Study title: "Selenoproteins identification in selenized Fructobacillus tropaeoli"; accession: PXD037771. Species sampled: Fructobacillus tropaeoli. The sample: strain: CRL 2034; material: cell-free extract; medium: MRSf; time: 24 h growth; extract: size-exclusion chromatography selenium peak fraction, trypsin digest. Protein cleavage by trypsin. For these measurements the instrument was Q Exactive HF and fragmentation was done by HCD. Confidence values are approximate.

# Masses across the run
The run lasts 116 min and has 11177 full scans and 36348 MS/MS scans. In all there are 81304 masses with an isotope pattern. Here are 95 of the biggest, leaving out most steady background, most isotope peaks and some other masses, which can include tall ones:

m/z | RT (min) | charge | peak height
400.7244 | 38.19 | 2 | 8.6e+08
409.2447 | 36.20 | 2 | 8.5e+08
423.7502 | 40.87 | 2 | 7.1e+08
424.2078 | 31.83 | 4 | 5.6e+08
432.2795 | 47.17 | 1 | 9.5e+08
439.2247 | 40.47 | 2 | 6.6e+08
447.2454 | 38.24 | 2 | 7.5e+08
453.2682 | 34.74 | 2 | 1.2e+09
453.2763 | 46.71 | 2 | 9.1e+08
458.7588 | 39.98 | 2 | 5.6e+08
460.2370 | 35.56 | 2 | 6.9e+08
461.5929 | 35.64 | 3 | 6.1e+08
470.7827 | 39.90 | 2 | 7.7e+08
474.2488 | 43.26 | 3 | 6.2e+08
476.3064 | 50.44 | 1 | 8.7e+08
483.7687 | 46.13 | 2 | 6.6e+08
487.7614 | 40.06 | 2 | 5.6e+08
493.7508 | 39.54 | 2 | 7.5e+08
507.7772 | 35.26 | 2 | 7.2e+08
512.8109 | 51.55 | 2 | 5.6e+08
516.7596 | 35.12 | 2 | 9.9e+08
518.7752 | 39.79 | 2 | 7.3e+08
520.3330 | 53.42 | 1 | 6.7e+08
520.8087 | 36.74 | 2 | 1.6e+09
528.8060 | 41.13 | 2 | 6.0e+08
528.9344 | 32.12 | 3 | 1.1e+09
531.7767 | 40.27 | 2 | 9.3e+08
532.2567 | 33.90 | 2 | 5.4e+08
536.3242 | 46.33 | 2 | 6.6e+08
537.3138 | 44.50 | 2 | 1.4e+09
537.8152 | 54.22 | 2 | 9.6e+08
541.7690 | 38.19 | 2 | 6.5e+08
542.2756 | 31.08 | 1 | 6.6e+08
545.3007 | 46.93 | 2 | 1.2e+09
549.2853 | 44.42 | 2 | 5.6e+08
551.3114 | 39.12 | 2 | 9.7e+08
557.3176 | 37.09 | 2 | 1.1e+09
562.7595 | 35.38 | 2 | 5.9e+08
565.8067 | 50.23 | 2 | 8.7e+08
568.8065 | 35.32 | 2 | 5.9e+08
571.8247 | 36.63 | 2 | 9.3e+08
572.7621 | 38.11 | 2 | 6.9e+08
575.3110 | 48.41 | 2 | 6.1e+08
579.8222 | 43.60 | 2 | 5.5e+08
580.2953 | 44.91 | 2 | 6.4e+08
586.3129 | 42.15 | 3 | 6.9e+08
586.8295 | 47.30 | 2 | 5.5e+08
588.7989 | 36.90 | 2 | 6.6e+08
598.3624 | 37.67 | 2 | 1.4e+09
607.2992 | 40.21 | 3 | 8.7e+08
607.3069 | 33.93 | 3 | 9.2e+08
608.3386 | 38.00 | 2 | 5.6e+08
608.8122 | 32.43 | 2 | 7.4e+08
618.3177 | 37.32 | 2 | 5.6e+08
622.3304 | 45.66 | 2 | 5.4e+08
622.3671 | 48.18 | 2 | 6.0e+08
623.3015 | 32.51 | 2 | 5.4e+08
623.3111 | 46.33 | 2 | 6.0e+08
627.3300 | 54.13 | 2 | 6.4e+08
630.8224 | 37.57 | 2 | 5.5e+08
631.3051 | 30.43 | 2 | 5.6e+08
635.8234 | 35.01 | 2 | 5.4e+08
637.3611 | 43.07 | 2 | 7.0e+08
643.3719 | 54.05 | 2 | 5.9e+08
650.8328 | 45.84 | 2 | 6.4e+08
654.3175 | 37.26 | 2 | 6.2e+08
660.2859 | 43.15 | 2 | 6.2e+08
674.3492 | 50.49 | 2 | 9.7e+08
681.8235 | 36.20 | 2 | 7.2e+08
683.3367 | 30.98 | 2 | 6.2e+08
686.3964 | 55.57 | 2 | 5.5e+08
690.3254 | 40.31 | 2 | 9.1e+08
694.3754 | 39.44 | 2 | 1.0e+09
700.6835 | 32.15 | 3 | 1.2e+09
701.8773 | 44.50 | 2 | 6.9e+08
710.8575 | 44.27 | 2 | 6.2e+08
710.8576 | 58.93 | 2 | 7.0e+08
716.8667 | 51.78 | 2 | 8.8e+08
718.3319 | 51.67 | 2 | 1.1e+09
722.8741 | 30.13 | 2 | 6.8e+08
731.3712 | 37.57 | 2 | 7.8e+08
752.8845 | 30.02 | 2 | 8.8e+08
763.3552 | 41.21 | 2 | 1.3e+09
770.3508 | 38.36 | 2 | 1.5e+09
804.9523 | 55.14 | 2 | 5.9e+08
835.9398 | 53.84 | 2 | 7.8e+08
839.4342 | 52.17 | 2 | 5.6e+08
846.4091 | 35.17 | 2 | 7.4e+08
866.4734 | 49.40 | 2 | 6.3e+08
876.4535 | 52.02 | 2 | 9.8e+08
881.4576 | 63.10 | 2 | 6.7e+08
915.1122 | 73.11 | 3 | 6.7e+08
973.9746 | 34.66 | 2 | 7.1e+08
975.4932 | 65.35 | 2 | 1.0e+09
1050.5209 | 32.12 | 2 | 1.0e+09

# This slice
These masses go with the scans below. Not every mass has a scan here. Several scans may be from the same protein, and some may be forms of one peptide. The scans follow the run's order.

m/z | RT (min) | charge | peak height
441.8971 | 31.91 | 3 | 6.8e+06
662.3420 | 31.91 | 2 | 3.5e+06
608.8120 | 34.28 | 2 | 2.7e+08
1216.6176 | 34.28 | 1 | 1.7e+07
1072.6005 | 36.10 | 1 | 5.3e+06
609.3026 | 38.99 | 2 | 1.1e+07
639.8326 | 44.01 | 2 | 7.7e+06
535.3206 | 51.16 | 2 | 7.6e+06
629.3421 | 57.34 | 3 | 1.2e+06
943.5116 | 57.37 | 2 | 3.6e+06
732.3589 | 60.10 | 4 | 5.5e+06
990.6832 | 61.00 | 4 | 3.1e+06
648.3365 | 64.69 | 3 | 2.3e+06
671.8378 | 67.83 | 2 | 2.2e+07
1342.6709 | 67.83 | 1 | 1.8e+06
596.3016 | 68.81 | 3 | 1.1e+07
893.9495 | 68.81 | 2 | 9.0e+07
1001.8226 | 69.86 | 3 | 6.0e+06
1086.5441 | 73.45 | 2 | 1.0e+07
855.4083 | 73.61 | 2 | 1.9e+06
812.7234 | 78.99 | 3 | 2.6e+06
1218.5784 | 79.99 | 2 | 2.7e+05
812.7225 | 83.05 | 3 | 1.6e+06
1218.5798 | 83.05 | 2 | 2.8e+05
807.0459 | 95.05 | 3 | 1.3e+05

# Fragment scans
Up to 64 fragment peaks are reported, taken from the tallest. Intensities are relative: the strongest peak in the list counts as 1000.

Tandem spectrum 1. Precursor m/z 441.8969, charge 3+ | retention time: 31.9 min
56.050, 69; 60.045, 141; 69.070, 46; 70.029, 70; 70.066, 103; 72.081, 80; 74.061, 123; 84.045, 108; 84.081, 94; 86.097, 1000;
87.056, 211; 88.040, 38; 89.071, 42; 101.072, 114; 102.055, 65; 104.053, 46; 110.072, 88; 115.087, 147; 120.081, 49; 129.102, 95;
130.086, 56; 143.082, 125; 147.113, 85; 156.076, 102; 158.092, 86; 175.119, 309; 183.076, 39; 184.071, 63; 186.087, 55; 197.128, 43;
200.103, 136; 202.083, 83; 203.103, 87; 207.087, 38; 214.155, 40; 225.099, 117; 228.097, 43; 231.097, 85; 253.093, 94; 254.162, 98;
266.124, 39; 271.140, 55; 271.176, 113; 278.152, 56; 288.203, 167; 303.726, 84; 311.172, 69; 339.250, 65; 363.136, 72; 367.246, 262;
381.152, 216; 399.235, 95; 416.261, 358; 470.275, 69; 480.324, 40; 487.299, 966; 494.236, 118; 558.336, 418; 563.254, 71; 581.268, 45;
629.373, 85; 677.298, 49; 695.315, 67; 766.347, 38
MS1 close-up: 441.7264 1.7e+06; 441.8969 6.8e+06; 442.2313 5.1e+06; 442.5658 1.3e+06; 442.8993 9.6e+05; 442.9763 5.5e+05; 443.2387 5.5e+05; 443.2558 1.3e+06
Proposed sequence: N[+0.9840]HQLSNAAAQIR (very strong)
From: Phosphate-specific transport system accessory protein PhoU (FTRO_0013590, A0A3F3H1B1)
Peak labels: 175.119 -> y_1 | 288.203 -> y_2 | 416.261 -> y_3 | 487.299 -> y_4 | 558.336 -> y_5 | 629.373 -> y_6 | 253.093 -> b_2 | 381.152 -> b_3 | 494.236 -> b_4 | 581.268 -> b_5 | 695.315 -> b_6 | 766.347 -> b_7 | 158.092 -> y_1-NH3 | 271.176 -> y_2-NH3 | 399.235 -> y_3-NH3 | 470.275 -> y_4-NH3 | 563.254 -> b_5-H2O | 677.298 -> b_6-H2O | 88.040 -> a_1 | 225.099 -> a_2 | 115.087 -> int(AA-CO) | 143.082 -> int(AA) | 184.071 -> int(SN-H2O) | 186.087 -> int(NA) | 200.103 -> int(AQ) | 202.083 -> int(SN) | 266.124 -> int(HQ) | 271.140 -> int(AAQ) | 60.045 -> S immonium | 84.045 -> Q-NH3 immonium | 86.097 -> L/I immonium | 87.056 -> N immonium | 101.072 -> Q immonium | 110.072 -> H immonium

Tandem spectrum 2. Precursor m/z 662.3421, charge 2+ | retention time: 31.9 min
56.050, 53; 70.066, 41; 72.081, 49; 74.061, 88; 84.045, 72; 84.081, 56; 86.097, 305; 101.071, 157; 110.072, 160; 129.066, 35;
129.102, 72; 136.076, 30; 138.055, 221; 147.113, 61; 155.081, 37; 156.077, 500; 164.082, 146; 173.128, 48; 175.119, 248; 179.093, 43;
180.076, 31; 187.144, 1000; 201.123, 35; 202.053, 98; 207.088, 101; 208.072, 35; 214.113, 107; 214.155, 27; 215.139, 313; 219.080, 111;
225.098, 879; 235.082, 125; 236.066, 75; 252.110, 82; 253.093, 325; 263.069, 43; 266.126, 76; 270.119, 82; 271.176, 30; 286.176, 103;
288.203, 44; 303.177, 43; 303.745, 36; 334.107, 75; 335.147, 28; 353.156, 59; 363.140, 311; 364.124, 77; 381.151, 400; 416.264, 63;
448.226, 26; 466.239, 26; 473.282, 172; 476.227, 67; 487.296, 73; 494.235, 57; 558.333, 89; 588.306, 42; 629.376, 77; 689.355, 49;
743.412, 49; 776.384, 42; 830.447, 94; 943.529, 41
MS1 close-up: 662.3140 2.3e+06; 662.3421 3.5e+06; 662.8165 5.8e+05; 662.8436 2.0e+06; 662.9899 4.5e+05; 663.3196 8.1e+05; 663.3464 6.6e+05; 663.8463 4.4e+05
Same neutral mass as scan 1, at another charge and at about the same time. Shared peaks include scan 1's b_3, b_4, y_1, y_2, y_3, y_4, y_5 and y_6.
Proposed sequence: N[+0.9840]HQLSNAAAQIR (very strong)
From: Phosphate-specific transport system accessory protein PhoU (FTRO_0013590, A0A3F3H1B1)
Peak labels: 175.119 -> y_1 | 288.203 -> y_2 | 416.264 -> y_3 | 487.296 -> y_4 | 558.333 -> y_5 | 629.376 -> y_6 | 743.412 -> y_7 | 830.447 -> y_8 | 943.529 -> y_9 | 253.093 -> b_2 | 381.151 -> b_3 | 494.235 -> b_4 | 271.176 -> y_2-NH3 | 235.082 -> b_2-H2O | 236.066 -> b_2-NH3 | 363.140 -> b_3-H2O | 364.124 -> b_3-NH3 | 476.227 -> b_4-H2O | 225.098 -> a_2 | 353.156 -> a_3 | 466.239 -> a_4 | 173.128 -> int(LS-CO) | 201.123 -> int(LS) | 266.126 -> int(HQ) | 84.045 -> Q-NH3 immonium | 86.097 -> L/I immonium | 101.071 -> Q immonium | 110.072 -> H immonium

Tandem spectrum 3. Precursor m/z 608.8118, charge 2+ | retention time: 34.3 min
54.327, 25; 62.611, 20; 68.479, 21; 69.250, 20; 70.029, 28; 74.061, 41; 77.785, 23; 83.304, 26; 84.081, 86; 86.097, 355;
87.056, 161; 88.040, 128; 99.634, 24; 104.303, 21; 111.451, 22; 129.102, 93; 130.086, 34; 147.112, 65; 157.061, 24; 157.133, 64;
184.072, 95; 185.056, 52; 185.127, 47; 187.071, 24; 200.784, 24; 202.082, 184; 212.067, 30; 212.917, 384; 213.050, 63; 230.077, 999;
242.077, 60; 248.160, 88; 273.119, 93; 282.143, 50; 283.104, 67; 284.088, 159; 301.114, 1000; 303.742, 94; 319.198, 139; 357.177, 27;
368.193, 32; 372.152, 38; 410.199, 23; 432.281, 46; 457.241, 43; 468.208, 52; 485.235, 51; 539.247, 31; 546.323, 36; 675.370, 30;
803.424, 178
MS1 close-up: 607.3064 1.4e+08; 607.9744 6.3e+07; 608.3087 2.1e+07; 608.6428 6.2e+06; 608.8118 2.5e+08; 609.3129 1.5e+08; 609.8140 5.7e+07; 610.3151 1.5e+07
Proposed sequence: NDALGAENIATK (very strong)
From: Phosphate-specific transport system accessory protein PhoU (FTRO_0013590, A0A3F3H1B1)
Peak labels: 147.112 -> y_1 | 248.160 -> y_2 | 319.198 -> y_3 | 432.281 -> y_4 | 546.323 -> y_5 | 675.370 -> y_6 | 803.424 -> y_8 | 230.077 -> b_2 | 301.114 -> b_3 | 129.102 -> y_1-H2O | 130.086 -> y_1-NH3 | 212.067 -> b_2-H2O | 213.050 -> b_2-NH3 | 283.104 -> b_3-H2O | 284.088 -> b_3-NH3 | 87.056 -> a_1 | 202.082 -> a_2 | 273.119 -> a_3 | 157.133 -> int(AL-CO) | 185.127 -> int(AL) | 187.071 -> int(DA) | 357.177 -> int(ENI) | 372.152 -> int(GAEN) | 74.061 -> T immonium | 84.081 -> K-NH3 immonium | 86.097 -> L/I immonium | 88.040 -> D immonium

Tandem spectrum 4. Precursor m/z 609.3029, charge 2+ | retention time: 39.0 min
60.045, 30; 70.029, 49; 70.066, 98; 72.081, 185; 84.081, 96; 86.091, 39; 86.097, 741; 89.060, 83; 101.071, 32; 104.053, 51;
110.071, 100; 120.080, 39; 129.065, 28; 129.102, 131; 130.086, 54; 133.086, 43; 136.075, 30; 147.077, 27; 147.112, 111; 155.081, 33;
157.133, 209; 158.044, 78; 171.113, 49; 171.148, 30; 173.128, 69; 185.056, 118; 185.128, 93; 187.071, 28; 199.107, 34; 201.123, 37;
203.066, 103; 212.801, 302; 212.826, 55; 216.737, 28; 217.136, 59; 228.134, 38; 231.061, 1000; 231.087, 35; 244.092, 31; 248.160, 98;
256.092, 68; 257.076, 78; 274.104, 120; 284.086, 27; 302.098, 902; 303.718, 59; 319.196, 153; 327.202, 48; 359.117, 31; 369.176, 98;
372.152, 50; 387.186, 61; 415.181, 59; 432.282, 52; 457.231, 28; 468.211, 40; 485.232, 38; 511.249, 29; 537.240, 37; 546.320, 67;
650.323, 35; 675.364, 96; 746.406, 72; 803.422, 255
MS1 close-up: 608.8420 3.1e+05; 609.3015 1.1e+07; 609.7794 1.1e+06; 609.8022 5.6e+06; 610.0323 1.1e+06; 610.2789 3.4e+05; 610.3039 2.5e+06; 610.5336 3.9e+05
Compared with scan 3, the neutral mass is about 0.98 Da heavier. The peaks in common include that scan's y_1, y_2, y_3, y_4, y_5, y_6 and y_8. Moved by the same mass: that scan's b_2 to 231.061, b_3 to 302.098.
Proposed sequence: N[+0.9840]DALGAENIATK (very strong)
From: Phosphate-specific transport system accessory protein PhoU (FTRO_0013590, A0A3F3H1B1)
Peak labels: 147.112 -> y_1 | 248.160 -> y_2 | 319.196 -> y_3 | 432.282 -> y_4 | 546.320 -> y_5 | 675.364 -> y_6 | 746.406 -> y_7 | 803.422 -> y_8 | 231.061 -> b_2 | 302.098 -> b_3 | 415.181 -> b_4 | 129.102 -> y_1-H2O | 130.086 -> y_1-NH3 | 284.086 -> b_3-H2O | 203.066 -> a_2 | 274.104 -> a_3 | 387.186 -> a_4 | 101.071 -> int(GA-CO) | 129.065 -> int(GA) | 157.133 -> int(AL-CO) | 171.113 -> int(LG) | 185.128 -> int(AL) | 187.071 -> int(DA) | 228.134 -> int(NI) | 244.092 -> int(EN) | 372.152 -> int(GAEN) | 84.081 -> K-NH3 immonium | 86.097 -> L/I immonium

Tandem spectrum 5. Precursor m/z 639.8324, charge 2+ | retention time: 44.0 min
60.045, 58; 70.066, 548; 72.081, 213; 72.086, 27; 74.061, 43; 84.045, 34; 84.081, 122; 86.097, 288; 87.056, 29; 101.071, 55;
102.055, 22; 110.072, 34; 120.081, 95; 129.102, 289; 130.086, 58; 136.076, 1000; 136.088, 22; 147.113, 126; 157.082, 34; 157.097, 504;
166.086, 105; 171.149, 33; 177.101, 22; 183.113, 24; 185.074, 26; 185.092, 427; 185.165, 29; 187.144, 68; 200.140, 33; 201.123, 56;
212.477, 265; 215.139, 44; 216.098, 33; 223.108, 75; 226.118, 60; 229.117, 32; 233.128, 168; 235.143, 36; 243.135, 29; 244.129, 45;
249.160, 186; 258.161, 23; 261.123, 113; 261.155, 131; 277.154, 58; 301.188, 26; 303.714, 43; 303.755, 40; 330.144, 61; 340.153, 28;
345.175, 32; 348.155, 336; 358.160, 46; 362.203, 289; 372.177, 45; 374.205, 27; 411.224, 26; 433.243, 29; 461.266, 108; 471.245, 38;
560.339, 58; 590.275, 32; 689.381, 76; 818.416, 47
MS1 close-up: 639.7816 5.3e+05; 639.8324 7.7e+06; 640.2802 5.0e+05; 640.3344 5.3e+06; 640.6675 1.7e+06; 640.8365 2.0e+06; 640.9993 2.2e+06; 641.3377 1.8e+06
Proposed sequence: SPYLEEVVTNK (very strong)
From: Glycosyltransferase involved in cell wall bisynthesis (RfaB) (R53137_KAKDMLNK_01353, A0ABN9YXG9)
Peak labels: 147.113 -> y_1 | 261.155 -> y_2 | 362.203 -> y_3 | 461.266 -> y_4 | 560.339 -> y_5 | 689.381 -> y_6 | 818.416 -> y_7 | 185.092 -> b_2 | 348.155 -> b_3 | 590.275 -> b_5 | 129.102 -> y_1-H2O | 130.086 -> y_1-NH3 | 244.129 -> y_2-NH3 | 345.175 -> y_3-NH3 | 330.144 -> b_3-H2O | 60.045 -> a_1 | 157.097 -> a_2 | 183.113 -> int(VT-H2O) | 201.123 -> int(VT) | 215.139 -> int(LE-CO) | 216.098 -> int(TN) | 229.117 -> int(EV) | 233.128 -> int(PY-CO) | 243.135 -> int(LE) | 249.160 -> int(YL-CO) | 261.123 -> int(PY) | 277.154 -> int(YL) | 358.160 -> int(EEV) | 372.177 -> int(LEE) | 374.205 -> int(PYL) | 471.245 -> int(LEEV) | 70.066 -> P immonium | 72.081 -> V immonium | 74.061 -> T immonium | 84.045 -> E-H2O immonium | 84.081 -> K-NH3 immonium | 86.097 -> L/I immonium | 87.056 -> N immonium | 102.055 -> E immonium | 136.076 -> Y immonium

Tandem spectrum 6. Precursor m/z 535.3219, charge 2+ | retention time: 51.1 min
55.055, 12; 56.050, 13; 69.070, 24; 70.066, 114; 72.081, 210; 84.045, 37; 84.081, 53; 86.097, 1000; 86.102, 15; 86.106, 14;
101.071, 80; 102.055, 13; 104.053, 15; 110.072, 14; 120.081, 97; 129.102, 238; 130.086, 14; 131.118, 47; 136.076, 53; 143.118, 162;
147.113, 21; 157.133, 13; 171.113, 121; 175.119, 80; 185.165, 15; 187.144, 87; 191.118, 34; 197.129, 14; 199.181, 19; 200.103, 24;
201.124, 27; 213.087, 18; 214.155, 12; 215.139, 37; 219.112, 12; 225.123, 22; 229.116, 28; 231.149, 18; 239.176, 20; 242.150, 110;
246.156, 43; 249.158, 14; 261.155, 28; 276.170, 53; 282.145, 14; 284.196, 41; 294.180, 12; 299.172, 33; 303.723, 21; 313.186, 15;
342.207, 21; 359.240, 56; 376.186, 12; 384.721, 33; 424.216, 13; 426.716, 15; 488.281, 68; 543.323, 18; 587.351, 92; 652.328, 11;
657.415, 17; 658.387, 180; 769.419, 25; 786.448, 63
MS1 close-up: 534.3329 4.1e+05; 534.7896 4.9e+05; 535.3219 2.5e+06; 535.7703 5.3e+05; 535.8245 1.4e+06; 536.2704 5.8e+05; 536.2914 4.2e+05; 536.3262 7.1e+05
Proposed sequence: GLIQAVEIAR (very strong)
From: Glycosyltransferase involved in cell wall bisynthesis (RfaB) (R53137_KAKDMLNK_01353, A0ABN9YXG9)
Peak labels: 175.119 -> y_1 | 246.156 -> y_2 | 359.240 -> y_3 | 488.281 -> y_4 | 587.351 -> y_5 | 294.180 -> y_5^2 | 658.387 -> y_6 | 786.448 -> y_7 | 171.113 -> b_2 | 284.196 -> b_3 | 769.419 -> y_7-NH3 | 384.721 -> y_7-H2O^2 | 143.118 -> a_2 | 200.103 -> int(QA) | 201.124 -> int(VE-CO) | 214.155 -> int(IQ-CO) | 229.116 -> int(VE) | 242.150 -> int(IQ) | 299.172 -> int(QAV) | 313.186 -> int(IQA) | 72.081 -> V immonium | 84.045 -> E-H2O immonium | 86.097 -> L/I immonium | 101.071 -> Q immonium | 102.055 -> E immonium

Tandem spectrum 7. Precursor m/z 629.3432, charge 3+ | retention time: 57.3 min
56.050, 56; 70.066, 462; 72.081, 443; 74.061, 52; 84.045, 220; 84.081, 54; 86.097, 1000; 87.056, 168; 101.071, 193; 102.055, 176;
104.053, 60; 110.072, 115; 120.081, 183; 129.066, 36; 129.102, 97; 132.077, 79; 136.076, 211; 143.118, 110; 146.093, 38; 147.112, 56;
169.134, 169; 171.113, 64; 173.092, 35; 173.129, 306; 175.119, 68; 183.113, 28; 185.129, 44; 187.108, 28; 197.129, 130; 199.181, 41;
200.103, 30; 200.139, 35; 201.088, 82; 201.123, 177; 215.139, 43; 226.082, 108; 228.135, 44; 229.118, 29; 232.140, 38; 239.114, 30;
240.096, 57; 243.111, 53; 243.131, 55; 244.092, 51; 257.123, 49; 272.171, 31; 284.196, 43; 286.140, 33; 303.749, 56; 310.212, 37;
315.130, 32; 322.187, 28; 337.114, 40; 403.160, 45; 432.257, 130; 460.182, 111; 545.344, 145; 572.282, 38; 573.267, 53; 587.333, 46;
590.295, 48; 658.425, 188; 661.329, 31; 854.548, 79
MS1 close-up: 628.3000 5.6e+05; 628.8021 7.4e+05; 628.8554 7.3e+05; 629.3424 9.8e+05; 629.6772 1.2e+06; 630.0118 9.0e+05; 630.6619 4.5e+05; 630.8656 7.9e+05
Proposed sequence: QQYGLAENQPVILSLGR (very strong)
From: Glycosyltransferase involved in cell wall bisynthesis (RfaB) (R53137_KAKDMLNK_01353, A0ABN9YXG9)
Peak labels: 175.119 -> y_1 | 232.140 -> y_2 | 432.257 -> y_4 | 545.344 -> y_5 | 658.425 -> y_6 | 854.548 -> y_8 | 257.123 -> b_2 | 590.295 -> b_5 | 661.329 -> b_6 | 239.114 -> b_2-H2O | 240.096 -> b_2-NH3 | 403.160 -> b_3-NH3 | 460.182 -> b_4-NH3 | 572.282 -> b_5-H2O | 573.267 -> b_5-NH3 | 101.071 -> a_1 | 143.118 -> int(GL-CO) | 169.134 -> int(PV-CO) | 171.113 -> int(GL) | 173.092 -> int(AE-CO) | 173.129 -> int(LS-CO) | 183.113 -> int(LS-H2O) | 185.129 -> int(LA) | 197.129 -> int(PV) | 201.088 -> int(AE) | 201.123 -> int(LS) | 226.082 -> int(EN-H2O) | 243.111 -> int(NQ) | 244.092 -> int(EN) | 310.212 -> int(PVI) | 315.130 -> int(AEN) | 70.066 -> P immonium | 72.081 -> V immonium | 84.045 -> E-H2O immonium | 86.097 -> L/I immonium | 87.056 -> N immonium | 102.055 -> E immonium | 136.076 -> Y immonium

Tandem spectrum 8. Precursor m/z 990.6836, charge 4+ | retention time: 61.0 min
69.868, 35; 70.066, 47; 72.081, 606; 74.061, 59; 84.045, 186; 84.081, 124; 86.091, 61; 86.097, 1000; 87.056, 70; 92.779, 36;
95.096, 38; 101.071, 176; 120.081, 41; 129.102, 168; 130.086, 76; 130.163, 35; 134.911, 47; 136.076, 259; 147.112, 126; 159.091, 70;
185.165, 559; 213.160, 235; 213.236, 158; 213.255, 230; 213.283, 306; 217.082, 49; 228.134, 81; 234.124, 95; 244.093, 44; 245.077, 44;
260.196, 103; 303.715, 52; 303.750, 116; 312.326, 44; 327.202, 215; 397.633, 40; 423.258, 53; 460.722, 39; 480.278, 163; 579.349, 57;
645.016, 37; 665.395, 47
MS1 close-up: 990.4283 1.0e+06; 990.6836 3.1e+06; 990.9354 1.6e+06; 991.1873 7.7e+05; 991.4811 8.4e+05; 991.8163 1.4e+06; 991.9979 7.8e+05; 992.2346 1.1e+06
Proposed sequence: VLNFYDQVLQDYHHDDDDDDSDQLTDEEVGYIK as its M+1 isotope (weak)
From: Glycosyltransferase involved in cell wall bisynthesis (RfaB) (R53137_KAKDMLNK_01353, A0ABN9YXG9), if the peptide is right
Peak labels: 147.112 -> y_1 | 74.061 -> y_1^2 | 260.196 -> y_2 | 423.258 -> y_3 | 480.278 -> y_4 | 579.349 -> y_5 | 213.160 -> b_2 | 327.202 -> b_3 | 129.102 -> y_1-H2O | 130.086 -> y_1-NH3 | 185.165 -> a_2 | 217.082 -> int(TD) | 228.134 -> int(LN) | 244.093 -> int(DQ) | 245.077 -> int(DE) | 72.081 -> V immonium | 84.045 -> E-H2O immonium | 84.081 -> K-NH3 immonium | 86.097 -> L/I immonium | 87.056 -> N immonium | 101.071 -> Q immonium | 120.081 -> F immonium | 136.076 -> Y immonium

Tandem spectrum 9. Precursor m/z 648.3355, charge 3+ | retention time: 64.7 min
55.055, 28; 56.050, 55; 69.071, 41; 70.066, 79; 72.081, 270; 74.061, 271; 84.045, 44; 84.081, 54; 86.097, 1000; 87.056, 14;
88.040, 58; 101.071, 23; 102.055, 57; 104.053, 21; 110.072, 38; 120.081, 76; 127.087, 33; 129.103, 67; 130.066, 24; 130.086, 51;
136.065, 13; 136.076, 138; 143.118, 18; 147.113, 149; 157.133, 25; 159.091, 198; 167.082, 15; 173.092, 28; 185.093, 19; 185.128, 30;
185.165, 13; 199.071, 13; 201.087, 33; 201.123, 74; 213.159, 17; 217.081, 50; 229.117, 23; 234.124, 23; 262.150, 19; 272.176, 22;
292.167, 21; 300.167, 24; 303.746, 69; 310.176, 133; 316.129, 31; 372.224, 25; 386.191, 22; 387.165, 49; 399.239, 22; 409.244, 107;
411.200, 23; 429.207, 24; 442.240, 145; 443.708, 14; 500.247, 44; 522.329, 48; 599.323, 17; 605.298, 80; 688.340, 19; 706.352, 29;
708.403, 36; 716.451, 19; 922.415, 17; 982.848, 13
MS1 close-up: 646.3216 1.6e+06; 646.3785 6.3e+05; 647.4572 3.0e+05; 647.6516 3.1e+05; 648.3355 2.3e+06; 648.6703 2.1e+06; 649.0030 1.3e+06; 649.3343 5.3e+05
Proposed sequence: RIGDYTTDIAEWIVYK (very strong)
From: Phosphate-specific transport system accessory protein PhoU (FTRO_0013590, A0A3F3H1B1)
Peak labels: 147.113 -> y_1 | 74.061 -> y_1^2 | 310.176 -> y_2 | 409.244 -> y_3 | 522.329 -> y_4 | 708.403 -> y_5 | 442.240 -> b_4 | 605.298 -> b_5 | 706.352 -> b_6 | 129.103 -> y_1-H2O | 130.086 -> y_1-NH3 | 292.167 -> y_2-H2O | 127.087 -> b_2-NH3^2 | 688.340 -> b_6-H2O | 157.133 -> int(IA-CO) | 173.092 -> int(AE-CO) | 185.128 -> int(IA) | 185.165 -> int(IV-CO) | 199.071 -> int(TD-H2O) | 201.087 -> int(AE) | 201.123 -> int(DI-CO) | 213.159 -> int(IV) | 217.081 -> int(TD) | 229.117 -> int(DI) | 316.129 -> int(EW) | 387.165 -> int(AEW) | 399.239 -> int(WIV) | 500.247 -> int(IAEW) | 72.081 -> V immonium | 84.045 -> E-H2O immonium | 84.081 -> K-NH3 immonium | 86.097 -> L/I immonium | 88.040 -> D immonium | 102.055 -> E immonium | 136.076 -> Y immonium | 159.091 -> W immonium

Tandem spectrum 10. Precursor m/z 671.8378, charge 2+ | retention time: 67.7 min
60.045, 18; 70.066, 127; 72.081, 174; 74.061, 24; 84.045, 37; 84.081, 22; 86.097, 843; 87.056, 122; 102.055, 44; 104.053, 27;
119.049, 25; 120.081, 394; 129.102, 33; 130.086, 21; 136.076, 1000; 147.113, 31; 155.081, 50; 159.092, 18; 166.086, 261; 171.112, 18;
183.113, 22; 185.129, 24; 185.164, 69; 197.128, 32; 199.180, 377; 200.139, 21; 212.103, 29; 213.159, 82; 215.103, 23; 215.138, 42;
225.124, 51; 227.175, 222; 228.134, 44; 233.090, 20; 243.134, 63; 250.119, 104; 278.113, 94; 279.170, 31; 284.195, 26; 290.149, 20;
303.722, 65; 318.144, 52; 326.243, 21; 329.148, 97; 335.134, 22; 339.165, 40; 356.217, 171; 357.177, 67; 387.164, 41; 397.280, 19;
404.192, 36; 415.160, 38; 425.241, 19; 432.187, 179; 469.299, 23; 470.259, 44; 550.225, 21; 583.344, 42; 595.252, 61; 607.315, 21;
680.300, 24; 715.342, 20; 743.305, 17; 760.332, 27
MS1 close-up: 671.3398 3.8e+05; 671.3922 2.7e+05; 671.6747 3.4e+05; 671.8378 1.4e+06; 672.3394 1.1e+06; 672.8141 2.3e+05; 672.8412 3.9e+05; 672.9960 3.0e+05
Proposed sequence: IIELNPGYNYF (very strong)
From: Phosphate-specific transport system accessory protein PhoU (FTRO_0013590, A0A3F3H1B1)
Peak labels: 166.086 -> y_1 | 329.148 -> y_2 | 760.332 -> y_6 | 227.175 -> b_2 | 356.217 -> b_3 | 469.299 -> b_4 | 583.344 -> b_5 | 743.305 -> y_6-NH3 | 199.180 -> a_2 | 155.081 -> int(PG) | 200.139 -> int(LN-CO) | 212.103 -> int(NP) | 215.138 -> int(IE-CO) | 225.124 -> int(IE-H2O) | 228.134 -> int(LN) | 243.134 -> int(IE) | 250.119 -> int(YN-CO) | 278.113 -> int(YN) | 318.144 -> int(PGY) | 335.134 -> int(GYN) | 339.165 -> int(ELN-H2O) | 357.177 -> int(ELN) | 432.187 -> int(NPGY) | 470.259 -> int(IELN) | 595.252 -> int(PGYNY) | 70.066 -> P immonium | 84.045 -> E-H2O immonium | 86.097 -> L/I immonium | 87.056 -> N immonium | 102.055 -> E immonium | 120.081 -> F immonium | 136.076 -> Y immonium

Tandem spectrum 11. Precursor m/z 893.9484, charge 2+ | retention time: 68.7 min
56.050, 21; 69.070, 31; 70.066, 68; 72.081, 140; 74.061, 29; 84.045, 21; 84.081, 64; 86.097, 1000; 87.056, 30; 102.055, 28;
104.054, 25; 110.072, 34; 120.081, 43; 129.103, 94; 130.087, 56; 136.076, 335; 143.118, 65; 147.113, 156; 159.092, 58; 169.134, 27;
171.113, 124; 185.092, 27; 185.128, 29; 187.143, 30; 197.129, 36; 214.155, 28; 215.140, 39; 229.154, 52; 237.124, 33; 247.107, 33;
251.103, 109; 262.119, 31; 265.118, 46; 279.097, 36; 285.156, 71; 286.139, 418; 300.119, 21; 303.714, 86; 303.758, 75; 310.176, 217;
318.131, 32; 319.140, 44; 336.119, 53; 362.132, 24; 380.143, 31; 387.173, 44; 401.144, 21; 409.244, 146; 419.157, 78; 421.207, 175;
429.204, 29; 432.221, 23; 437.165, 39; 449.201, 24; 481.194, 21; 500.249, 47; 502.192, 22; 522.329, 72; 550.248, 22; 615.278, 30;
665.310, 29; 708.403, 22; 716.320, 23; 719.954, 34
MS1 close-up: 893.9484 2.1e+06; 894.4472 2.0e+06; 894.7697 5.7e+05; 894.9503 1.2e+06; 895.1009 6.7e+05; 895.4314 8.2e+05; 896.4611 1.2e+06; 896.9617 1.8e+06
Against scan 9, this peptide measures about 156.10 Da lighter. Shared peaks include scan 9's y_1, y_2, y_3, y_4 and y_5. Moved by the same mass: scan 9's b_4 to 286.139 (b_3 here), b_5 to 449.201 (b_4 here), b_6 to 550.248 (b_5 here).
Proposed sequence: IGDYTTDIAEWIVYK (very strong)
From: Phosphate-specific transport system accessory protein PhoU (FTRO_0013590, A0A3F3H1B1)
Peak labels: 147.113 -> y_1 | 310.176 -> y_2 | 409.244 -> y_3 | 522.329 -> y_4 | 708.403 -> y_5 | 171.113 -> b_2 | 286.139 -> b_3 | 449.201 -> b_4 | 550.248 -> b_5 | 129.103 -> y_1-H2O | 130.087 -> y_1-NH3 | 143.118 -> a_2 | 421.207 -> a_4 | 185.128 -> int(IA) | 237.124 -> int(YT-CO) | 247.107 -> int(YT-H2O) | 251.103 -> int(DY-CO) | 265.118 -> int(YT) | 279.097 -> int(DY) | 300.119 -> int(TTD-H2O) | 318.131 -> int(TTD) | 336.119 -> int(GDY) | 362.132 -> int(DYT-H2O) | 380.143 -> int(DYT) | 437.165 -> int(GDYT) | 481.194 -> int(DYTT) | 500.249 -> int(IAEW) | 72.081 -> V immonium | 74.061 -> T immonium | 84.045 -> E-H2O immonium | 84.081 -> K-NH3 immonium | 86.097 -> L/I immonium | 102.055 -> E immonium | 136.076 -> Y immonium | 159.092 -> W immonium

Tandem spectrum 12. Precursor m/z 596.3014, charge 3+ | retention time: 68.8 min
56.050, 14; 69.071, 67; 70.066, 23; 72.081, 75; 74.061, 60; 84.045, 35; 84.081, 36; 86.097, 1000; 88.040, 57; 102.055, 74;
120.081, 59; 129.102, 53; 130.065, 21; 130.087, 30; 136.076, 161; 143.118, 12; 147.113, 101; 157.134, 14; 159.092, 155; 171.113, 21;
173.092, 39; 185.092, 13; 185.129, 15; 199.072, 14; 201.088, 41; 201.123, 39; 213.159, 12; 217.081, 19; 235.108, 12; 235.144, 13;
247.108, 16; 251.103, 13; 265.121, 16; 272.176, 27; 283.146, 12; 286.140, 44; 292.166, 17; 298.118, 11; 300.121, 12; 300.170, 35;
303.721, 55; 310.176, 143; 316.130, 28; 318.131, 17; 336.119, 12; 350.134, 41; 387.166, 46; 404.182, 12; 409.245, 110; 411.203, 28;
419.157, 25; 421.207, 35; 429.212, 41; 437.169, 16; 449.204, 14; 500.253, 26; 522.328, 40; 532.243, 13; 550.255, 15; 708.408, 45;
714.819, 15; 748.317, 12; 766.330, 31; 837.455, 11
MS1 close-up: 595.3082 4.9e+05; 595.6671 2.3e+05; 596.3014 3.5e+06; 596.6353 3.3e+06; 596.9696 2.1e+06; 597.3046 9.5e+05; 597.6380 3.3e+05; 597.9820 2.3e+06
Same neutral mass as scan 11, at another charge and at about the same time. The peaks in common include that scan's b_3, b_4, b_5, y_1, y_2, y_3, y_4 and y_5.
Proposed sequence: IGDYTTDIAEWIVYK (very strong)
From: Phosphate-specific transport system accessory protein PhoU (FTRO_0013590, A0A3F3H1B1)
Peak labels: 147.113 -> y_1 | 74.061 -> y_1^2 | 310.176 -> y_2 | 409.245 -> y_3 | 522.328 -> y_4 | 708.408 -> y_5 | 837.455 -> y_6 | 171.113 -> b_2 | 286.140 -> b_3 | 449.204 -> b_4 | 550.255 -> b_5 | 766.330 -> b_7 | 129.102 -> y_1-H2O | 130.087 -> y_1-NH3 | 292.166 -> y_2-H2O | 532.243 -> b_5-H2O | 748.317 -> b_7-H2O | 143.118 -> a_2 | 421.207 -> a_4 | 157.134 -> int(IA-CO) | 173.092 -> int(AE-CO) | 185.129 -> int(IA) | 199.072 -> int(TD-H2O) | 201.088 -> int(AE) | 213.159 -> int(IV) | 217.081 -> int(TD) | 247.108 -> int(YT-H2O) | 265.121 -> int(YT) | 272.176 -> int(WI-CO) | 298.118 -> int(EW-H2O) | 300.121 -> int(TTD-H2O) | 300.170 -> int(WI) | 316.130 -> int(EW) | 318.131 -> int(TTD) | 336.119 -> int(GDY) | 387.166 -> int(AEW) | 411.203 -> int(EWI-H2O) | 429.212 -> int(EWI) | 437.169 -> int(GDYT) | 500.253 -> int(IAEW) | 72.081 -> V immonium | 84.045 -> E-H2O immonium | 84.081 -> K-NH3 immonium | 86.097 -> L/I immonium | 88.040 -> D immonium | 102.055 -> E immonium | 136.076 -> Y immonium | 159.092 -> W immonium

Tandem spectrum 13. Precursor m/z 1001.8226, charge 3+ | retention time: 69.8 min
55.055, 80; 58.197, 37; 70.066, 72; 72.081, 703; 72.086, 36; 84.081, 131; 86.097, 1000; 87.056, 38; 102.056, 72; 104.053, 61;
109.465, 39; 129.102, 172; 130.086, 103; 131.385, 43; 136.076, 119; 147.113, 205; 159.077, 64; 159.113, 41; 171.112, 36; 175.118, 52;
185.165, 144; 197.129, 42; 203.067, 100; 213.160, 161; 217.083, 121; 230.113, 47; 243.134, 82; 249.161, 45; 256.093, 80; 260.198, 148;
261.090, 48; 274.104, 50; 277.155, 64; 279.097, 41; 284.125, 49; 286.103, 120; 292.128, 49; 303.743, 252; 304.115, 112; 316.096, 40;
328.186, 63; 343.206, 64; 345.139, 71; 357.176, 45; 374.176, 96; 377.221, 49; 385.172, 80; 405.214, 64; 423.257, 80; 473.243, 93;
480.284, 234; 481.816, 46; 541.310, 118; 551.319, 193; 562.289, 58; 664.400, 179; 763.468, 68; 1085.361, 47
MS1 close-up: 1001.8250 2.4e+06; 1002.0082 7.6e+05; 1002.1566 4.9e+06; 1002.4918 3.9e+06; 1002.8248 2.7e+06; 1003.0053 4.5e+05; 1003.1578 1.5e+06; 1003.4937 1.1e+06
Proposed sequence: TDSVNGMKEDSELVDSAADYLVIAGYIK (strong)
From: Phosphate-specific transport system accessory protein PhoU (FTRO_0013590, A0A3F3H1B1)
Peak labels: 147.113 -> y_1 | 260.198 -> y_2 | 423.257 -> y_3 | 480.284 -> y_4 | 551.319 -> y_5 | 664.400 -> y_6 | 763.468 -> y_7 | 217.083 -> b_2 | 304.115 -> b_3 | 129.102 -> y_1-H2O | 130.086 -> y_1-NH3 | 286.103 -> b_3-H2O | 385.172 -> b_4-H2O | 159.077 -> int(SA) | 185.165 -> int(LV-CO) | 203.067 -> int(DS) | 213.160 -> int(LV) | 230.113 -> int(SAA) | 243.134 -> int(EL) | 249.161 -> int(YL-CO) | 256.093 -> int(DSA-H2O) | 274.104 -> int(DSA) | 277.155 -> int(YL) | 279.097 -> int(DY) | 292.128 -> int(AGY) | 328.186 -> int(LVD) | 345.139 -> int(DSAA) | 405.214 -> int(IAGY) | 72.081 -> V immonium | 84.081 -> K-NH3 immonium | 86.097 -> L/I immonium | 87.056 -> N immonium | 102.056 -> E immonium | 104.053 -> M immonium | 136.076 -> Y immonium

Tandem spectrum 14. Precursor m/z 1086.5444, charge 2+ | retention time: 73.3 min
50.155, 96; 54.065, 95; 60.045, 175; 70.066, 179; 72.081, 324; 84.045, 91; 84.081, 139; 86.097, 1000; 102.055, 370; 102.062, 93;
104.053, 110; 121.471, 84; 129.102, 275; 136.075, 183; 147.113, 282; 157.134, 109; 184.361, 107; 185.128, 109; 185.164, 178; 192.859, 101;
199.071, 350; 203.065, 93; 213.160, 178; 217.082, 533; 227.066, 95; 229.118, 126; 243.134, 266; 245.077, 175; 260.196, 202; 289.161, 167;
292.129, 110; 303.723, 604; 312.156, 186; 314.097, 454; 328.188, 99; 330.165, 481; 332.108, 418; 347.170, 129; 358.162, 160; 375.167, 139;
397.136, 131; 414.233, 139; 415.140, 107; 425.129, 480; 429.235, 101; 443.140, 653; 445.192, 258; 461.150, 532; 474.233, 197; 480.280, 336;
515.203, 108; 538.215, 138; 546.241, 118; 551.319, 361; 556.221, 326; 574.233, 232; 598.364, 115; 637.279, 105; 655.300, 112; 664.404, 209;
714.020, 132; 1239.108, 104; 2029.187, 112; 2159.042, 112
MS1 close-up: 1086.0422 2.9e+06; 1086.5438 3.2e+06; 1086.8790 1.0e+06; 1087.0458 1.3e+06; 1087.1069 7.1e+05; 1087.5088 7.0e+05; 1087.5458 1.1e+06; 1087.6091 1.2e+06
Proposed sequence: EDSELVDSAADYLVIAGYIK as its M+1 isotope (strong)
From: Phosphate-specific transport system accessory protein PhoU (FTRO_0013590, A0A3F3H1B1)
Peak labels: 147.113 -> y_1 | 260.196 -> y_2 | 480.280 -> y_4 | 551.319 -> y_5 | 664.404 -> y_6 | 245.077 -> b_2 | 332.108 -> b_3 | 461.150 -> b_4 | 574.233 -> b_5 | 129.102 -> y_1-H2O | 227.066 -> b_2-H2O | 314.097 -> b_3-H2O | 443.140 -> b_4-H2O | 556.221 -> b_5-H2O | 655.300 -> b_6-H2O | 102.055 -> a_1 | 217.082 -> a_2 | 546.241 -> a_5 | 157.134 -> int(IA-CO) | 185.128 -> int(IA) | 185.164 -> int(LV-CO) | 203.065 -> int(DS) | 213.160 -> int(LV) | 243.134 -> int(EL) | 292.129 -> int(AGY) | 312.156 -> int(SEL-H2O) | 328.188 -> int(LVD) | 330.165 -> int(SEL) | 429.235 -> int(SELV) | 445.192 -> int(DSEL) | 60.045 -> S immonium | 72.081 -> V immonium | 84.045 -> E-H2O immonium | 84.081 -> K-NH3 immonium | 86.097 -> L/I immonium | 136.075 -> Y immonium

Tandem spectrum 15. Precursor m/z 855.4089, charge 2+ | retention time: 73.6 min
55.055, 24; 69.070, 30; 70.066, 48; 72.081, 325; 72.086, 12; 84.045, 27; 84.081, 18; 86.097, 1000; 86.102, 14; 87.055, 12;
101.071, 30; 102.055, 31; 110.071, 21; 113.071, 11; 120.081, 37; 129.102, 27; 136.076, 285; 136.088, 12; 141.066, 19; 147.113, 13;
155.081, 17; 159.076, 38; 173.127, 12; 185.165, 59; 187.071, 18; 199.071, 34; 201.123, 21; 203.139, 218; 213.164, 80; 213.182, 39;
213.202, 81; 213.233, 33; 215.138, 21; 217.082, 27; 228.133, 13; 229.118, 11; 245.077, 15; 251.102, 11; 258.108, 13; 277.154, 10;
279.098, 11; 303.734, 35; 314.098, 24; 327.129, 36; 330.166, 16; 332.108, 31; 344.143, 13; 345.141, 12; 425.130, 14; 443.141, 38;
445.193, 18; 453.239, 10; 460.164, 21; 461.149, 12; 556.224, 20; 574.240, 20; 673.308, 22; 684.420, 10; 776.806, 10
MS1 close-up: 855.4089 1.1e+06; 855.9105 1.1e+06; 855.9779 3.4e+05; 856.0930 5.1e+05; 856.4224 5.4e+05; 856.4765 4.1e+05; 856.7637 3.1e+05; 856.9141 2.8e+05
Proposed sequence: EDSELVDSAADYLVIA (moderate)
From: Phosphate-specific transport system accessory protein PhoU (FTRO_0013590, A0A3F3H1B1), if the peptide is right
Peak labels: 203.139 -> y_2 | 245.077 -> b_2 | 332.108 -> b_3 | 461.149 -> b_4 | 574.240 -> b_5 | 673.308 -> b_6 | 314.098 -> b_3-H2O | 443.141 -> b_4-H2O | 556.224 -> b_5-H2O | 102.055 -> a_1 | 217.082 -> a_2 | 141.066 -> int(SA-H2O) | 159.076 -> int(SA) | 187.071 -> int(AD) | 251.102 -> int(DY-CO) | 258.108 -> int(AAD) | 277.154 -> int(YL) | 279.098 -> int(DY) | 330.166 -> int(SEL) | 345.141 -> int(DSAA) | 445.193 -> int(DSEL) | 72.081 -> V immonium | 84.045 -> E-H2O immonium | 86.097 -> L/I immonium | 136.076 -> Y immonium

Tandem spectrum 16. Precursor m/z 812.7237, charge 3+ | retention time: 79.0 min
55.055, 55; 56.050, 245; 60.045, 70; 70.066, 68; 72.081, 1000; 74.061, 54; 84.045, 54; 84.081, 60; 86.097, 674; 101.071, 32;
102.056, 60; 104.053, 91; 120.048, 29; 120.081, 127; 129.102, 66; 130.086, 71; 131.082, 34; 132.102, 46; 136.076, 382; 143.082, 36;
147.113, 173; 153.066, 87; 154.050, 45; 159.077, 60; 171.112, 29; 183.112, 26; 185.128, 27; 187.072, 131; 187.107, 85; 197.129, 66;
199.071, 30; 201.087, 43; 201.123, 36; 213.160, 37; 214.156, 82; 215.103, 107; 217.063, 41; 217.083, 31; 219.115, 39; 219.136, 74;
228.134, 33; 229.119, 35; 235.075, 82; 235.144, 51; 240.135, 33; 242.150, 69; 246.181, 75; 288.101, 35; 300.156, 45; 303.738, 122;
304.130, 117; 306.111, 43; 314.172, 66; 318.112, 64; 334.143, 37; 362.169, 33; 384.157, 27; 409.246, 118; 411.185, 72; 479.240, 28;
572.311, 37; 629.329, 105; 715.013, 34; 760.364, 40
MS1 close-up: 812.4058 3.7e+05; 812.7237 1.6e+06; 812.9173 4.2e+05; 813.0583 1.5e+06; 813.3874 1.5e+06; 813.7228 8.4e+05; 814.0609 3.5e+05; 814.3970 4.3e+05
Proposed sequence: QLGEMGELVASM[+15.9949]VSEVMGYYVK (moderate); alternatively QLGEM[+15.9949]GELVASMVSEVMGYYVK (very weak); alternatively QLGEMGELVASMVSEVM[+15.9949]GYYVK (very weak)
The fragments leave the site open.
From: Phosphate-specific transport system accessory protein PhoU (FTRO_0013590, A0A3F3H1B1)
Peak labels for the leading candidate: 147.113 -> y_1 | 74.061 -> y_1^2 | 246.181 -> y_2 | 409.246 -> y_3 | 572.311 -> y_4 | 629.329 -> y_5 | 760.364 -> y_6 | 242.150 -> b_2 | 129.102 -> y_1-H2O | 130.086 -> y_1-NH3 | 411.185 -> b_4-NH3 | 101.071 -> a_1 | 214.156 -> a_2 | 131.082 -> int(AS-CO) | 159.077 -> int(AS) | 171.112 -> int(LG) | 187.072 -> int(GE) | 187.107 -> int(VS) | 199.071 -> int(SE-H2O) | 201.123 -> int(EV-CO) | 213.160 -> int(LV) | 217.063 -> int(SM[+15.9949]-H2O) | 217.083 -> int(SE) | 229.119 -> int(EV) | 235.075 -> int(SM[+15.9949]) | 288.101 -> int(ASM[+15.9949]-H2O) | 300.156 -> int(LGE) | 306.111 -> int(ASM[+15.9949]) | 318.112 -> int(GEM) | 334.143 -> int(SM[+15.9949]V) | 384.157 -> int(GYY) | 60.045 -> S immonium | 72.081 -> V immonium | 84.045 -> E-H2O immonium | 84.081 -> K-NH3 immonium | 86.097 -> L/I immonium | 102.056 -> E immonium | 104.053 -> M immonium | 136.076 -> Y immonium

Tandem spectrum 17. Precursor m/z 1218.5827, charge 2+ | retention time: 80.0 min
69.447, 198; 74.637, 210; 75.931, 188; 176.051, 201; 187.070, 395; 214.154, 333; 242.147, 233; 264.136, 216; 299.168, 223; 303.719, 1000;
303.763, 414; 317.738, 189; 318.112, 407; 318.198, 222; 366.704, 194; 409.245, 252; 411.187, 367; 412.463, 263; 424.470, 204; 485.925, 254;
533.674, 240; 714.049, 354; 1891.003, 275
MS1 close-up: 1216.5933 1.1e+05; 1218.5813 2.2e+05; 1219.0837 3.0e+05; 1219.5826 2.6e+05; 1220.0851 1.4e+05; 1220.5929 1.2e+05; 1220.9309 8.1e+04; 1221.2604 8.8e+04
Proposed sequence: QLGEMGELVASMVSEVM[+15.9949]GYYVK (very weak); alternatively QLGEMGELVASM[+15.9949]VSEVMGYYVK (very weak); alternatively QLGEM[+15.9949]GELVASMVSEVMGYYVK (very weak)
The fragments leave the site open.
From: Phosphate-specific transport system accessory protein PhoU (FTRO_0013590, A0A3F3H1B1), if the peptide is right
Peak labels for the leading candidate: 409.245 -> y_3 | 242.147 -> b_2 | 299.168 -> b_3 | 411.187 -> b_4-NH3 | 214.154 -> a_2 | 318.112 -> int(GEM)

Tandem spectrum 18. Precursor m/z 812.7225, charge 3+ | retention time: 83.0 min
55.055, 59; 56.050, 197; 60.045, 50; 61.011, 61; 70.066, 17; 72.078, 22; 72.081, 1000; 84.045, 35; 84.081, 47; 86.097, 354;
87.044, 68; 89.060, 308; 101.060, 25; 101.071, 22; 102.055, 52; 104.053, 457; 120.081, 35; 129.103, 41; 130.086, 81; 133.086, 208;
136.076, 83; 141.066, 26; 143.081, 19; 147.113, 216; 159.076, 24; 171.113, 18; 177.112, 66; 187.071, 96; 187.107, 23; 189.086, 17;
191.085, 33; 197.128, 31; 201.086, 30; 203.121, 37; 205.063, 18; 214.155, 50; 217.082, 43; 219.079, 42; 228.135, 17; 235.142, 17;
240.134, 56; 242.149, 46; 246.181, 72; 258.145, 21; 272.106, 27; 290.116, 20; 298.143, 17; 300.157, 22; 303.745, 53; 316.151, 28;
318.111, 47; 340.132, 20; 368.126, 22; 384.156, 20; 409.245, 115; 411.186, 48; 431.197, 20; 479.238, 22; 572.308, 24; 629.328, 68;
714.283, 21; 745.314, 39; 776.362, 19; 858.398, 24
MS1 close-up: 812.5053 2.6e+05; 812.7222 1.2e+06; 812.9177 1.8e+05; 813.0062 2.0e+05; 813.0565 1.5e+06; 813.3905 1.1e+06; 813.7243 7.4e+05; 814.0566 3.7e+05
Proposed sequence: QLGEMGELVASMVSEVM[+15.9949]GYYVK (strong); alternatively QLGEMGELVASM[+15.9949]VSEVMGYYVK (very weak)
The fragments leave the site open.
From: Phosphate-specific transport system accessory protein PhoU (FTRO_0013590, A0A3F3H1B1)
Peak labels for the leading candidate: 147.113 -> y_1 | 246.181 -> y_2 | 409.245 -> y_3 | 572.308 -> y_4 | 629.328 -> y_5 | 776.362 -> y_6 | 242.149 -> b_2 | 745.314 -> b_7 | 858.398 -> b_8 | 129.103 -> y_1-H2O | 130.086 -> y_1-NH3 | 411.186 -> b_4-NH3 | 101.071 -> a_1 | 214.155 -> a_2 | 141.066 -> int(AS-H2O) | 159.076 -> int(AS) | 171.113 -> int(LG) | 187.071 -> int(GE) | 187.107 -> int(VS) | 189.086 -> int(SE-CO) | 191.085 -> int(SM-CO) | 205.063 -> int(M[+15.9949]G) | 217.082 -> int(SE) | 219.079 -> int(SM) | 240.134 -> int(VAS-H2O) | 258.145 -> int(VAS) | 272.106 -> int(ASM-H2O) | 290.116 -> int(ASM) | 300.157 -> int(LGE) | 316.151 -> int(VSE) | 318.111 -> int(GEM) | 368.126 -> int(M[+15.9949]GY) | 384.156 -> int(GYY) | 431.197 -> int(LGEM) | 60.045 -> S immonium | 72.081 -> V immonium | 84.045 -> E-H2O immonium | 84.081 -> K-NH3 immonium | 86.097 -> L/I immonium | 102.055 -> E immonium | 104.053 -> M immonium | 136.076 -> Y immonium

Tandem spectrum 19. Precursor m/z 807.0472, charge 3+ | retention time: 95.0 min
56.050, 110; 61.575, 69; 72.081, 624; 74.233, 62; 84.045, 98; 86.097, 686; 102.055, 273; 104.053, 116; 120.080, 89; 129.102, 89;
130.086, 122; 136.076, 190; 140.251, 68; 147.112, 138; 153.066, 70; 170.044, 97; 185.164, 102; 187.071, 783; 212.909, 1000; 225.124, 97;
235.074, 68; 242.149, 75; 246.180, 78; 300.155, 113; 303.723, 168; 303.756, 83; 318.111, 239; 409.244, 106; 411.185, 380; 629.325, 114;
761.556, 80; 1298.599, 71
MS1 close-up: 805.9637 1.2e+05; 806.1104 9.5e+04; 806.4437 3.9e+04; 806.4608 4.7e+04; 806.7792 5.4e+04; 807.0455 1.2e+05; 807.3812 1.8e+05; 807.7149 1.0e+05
Against scan 18, this peptide measures about 17.03 Da lighter. The peaks in common include that scan's y_1, y_2, y_3 and y_5. Moved by the same mass: that scan's b_2 to 225.124.
Proposed sequence: [-17.0265]-QLGEMGELVASMVSEVM[+15.9949]GYYVK (weak); alternatively [-17.0265]-QLGEMGELVASM[+15.9949]VSEVMGYYVK (very weak); alternatively [-17.0265]-QLGEM[+15.9949]GELVASMVSEVMGYYVK (very weak)
The fragments leave the site open.
From: Phosphate-specific transport system accessory protein PhoU (FTRO_0013590, A0A3F3H1B1)
Peak labels for the leading candidate: 147.112 -> y_1 | 246.180 -> y_2 | 409.244 -> y_3 | 629.325 -> y_5 | 225.124 -> b_2 | 411.185 -> b_4 | 129.102 -> y_1-H2O | 130.086 -> y_1-NH3 | 84.045 -> a_1 | 187.071 -> int(GE) | 300.155 -> int(LGE) | 318.111 -> int(GEM) | 72.081 -> V immonium | 86.097 -> L/I immonium | 102.055 -> E immonium | 104.053 -> M immonium | 136.076 -> Y immonium

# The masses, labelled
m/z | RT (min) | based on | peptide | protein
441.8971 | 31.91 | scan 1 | N[+0.9840]HQLSNAAAQIR | Phosphate-specific transport system accessory protein PhoU (A0A3F3H1B1)
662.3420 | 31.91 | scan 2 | N[+0.9840]HQLSNAAAQIR | Phosphate-specific transport system accessory protein PhoU (A0A3F3H1B1)
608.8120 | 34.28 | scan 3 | NDALGAENIATK | Phosphate-specific transport system accessory protein PhoU (A0A3F3H1B1)
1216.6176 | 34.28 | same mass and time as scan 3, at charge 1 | NDALGAENIATK | Phosphate-specific transport system accessory protein PhoU (A0A3F3H1B1)
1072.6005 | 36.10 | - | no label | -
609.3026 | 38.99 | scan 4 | N[+0.9840]DALGAENIATK | Phosphate-specific transport system accessory protein PhoU (A0A3F3H1B1)
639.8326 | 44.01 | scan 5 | SPYLEEVVTNK | Glycosyltransferase involved in cell wall bisynthesis (RfaB) (A0ABN9YXG9)
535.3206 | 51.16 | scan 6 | GLIQAVEIAR | Glycosyltransferase involved in cell wall bisynthesis (RfaB) (A0ABN9YXG9)
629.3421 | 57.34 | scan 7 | QQYGLAENQPVILSLGR | Glycosyltransferase involved in cell wall bisynthesis (RfaB) (A0ABN9YXG9)
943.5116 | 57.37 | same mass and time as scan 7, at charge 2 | QQYGLAENQPVILSLGR | Glycosyltransferase involved in cell wall bisynthesis (RfaB) (A0ABN9YXG9)
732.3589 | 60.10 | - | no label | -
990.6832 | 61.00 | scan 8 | VLNFYDQVLQDYHHDDDDDDSDQLTDEEVGYIK as its M+1 isotope (uncertain) | Glycosyltransferase involved in cell wall bisynthesis (RfaB) (A0ABN9YXG9), if the peptide is right
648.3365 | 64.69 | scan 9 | RIGDYTTDIAEWIVYK | Phosphate-specific transport system accessory protein PhoU (A0A3F3H1B1)
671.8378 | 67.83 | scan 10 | IIELNPGYNYF | Phosphate-specific transport system accessory protein PhoU (A0A3F3H1B1)
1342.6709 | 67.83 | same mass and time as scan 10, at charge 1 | IIELNPGYNYF | Phosphate-specific transport system accessory protein PhoU (A0A3F3H1B1)
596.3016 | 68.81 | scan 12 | IGDYTTDIAEWIVYK | Phosphate-specific transport system accessory protein PhoU (A0A3F3H1B1)
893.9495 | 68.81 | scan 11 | IGDYTTDIAEWIVYK | Phosphate-specific transport system accessory protein PhoU (A0A3F3H1B1)
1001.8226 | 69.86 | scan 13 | TDSVNGMKEDSELVDSAADYLVIAGYIK | Phosphate-specific transport system accessory protein PhoU (A0A3F3H1B1)
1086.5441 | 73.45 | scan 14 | EDSELVDSAADYLVIAGYIK as its M+1 isotope | Phosphate-specific transport system accessory protein PhoU (A0A3F3H1B1)
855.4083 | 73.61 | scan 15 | EDSELVDSAADYLVIA (uncertain) | Phosphate-specific transport system accessory protein PhoU (A0A3F3H1B1), if the peptide is right
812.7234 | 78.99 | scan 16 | QLGEMGELVASM[+15.9949]VSEVMGYYVK (site uncertain) | Phosphate-specific transport system accessory protein PhoU (A0A3F3H1B1)
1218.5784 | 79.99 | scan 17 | QLGEMGELVASMVSEVM[+15.9949]GYYVK (only a guess) | Phosphate-specific transport system accessory protein PhoU (A0A3F3H1B1), if the peptide is right
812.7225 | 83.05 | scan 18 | QLGEMGELVASMVSEVM[+15.9949]GYYVK (site uncertain) | Phosphate-specific transport system accessory protein PhoU (A0A3F3H1B1)
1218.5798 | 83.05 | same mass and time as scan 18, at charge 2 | QLGEMGELVASMVSEVM[+15.9949]GYYVK (site uncertain) | Phosphate-specific transport system accessory protein PhoU (A0A3F3H1B1)
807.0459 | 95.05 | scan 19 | [-17.0265]-QLGEMGELVASMVSEVM[+15.9949]GYYVK (site uncertain) | Phosphate-specific transport system accessory protein PhoU (A0A3F3H1B1)

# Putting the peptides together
- Scans 1, 2, 3, 4, 9, 10, 11, 12, 13, 14, 16, 18 and 19: 8 peptides of Phosphate-specific transport system accessory protein PhoU (FTRO_0013590, A0A3F3H1B1). These scans cover residues 119-208 and 213-223 of its 224 residues. Scans 15 and 17 may belong here too.
- Scans 5, 6 and 7: 3 peptides of Glycosyltransferase involved in cell wall bisynthesis (RfaB) (R53137_KAKDMLNK_01353, A0ABN9YXG9). These scans cover residues 74-83, 193-209 and 309-319 of its 409 residues. Scan 8 may belong here too.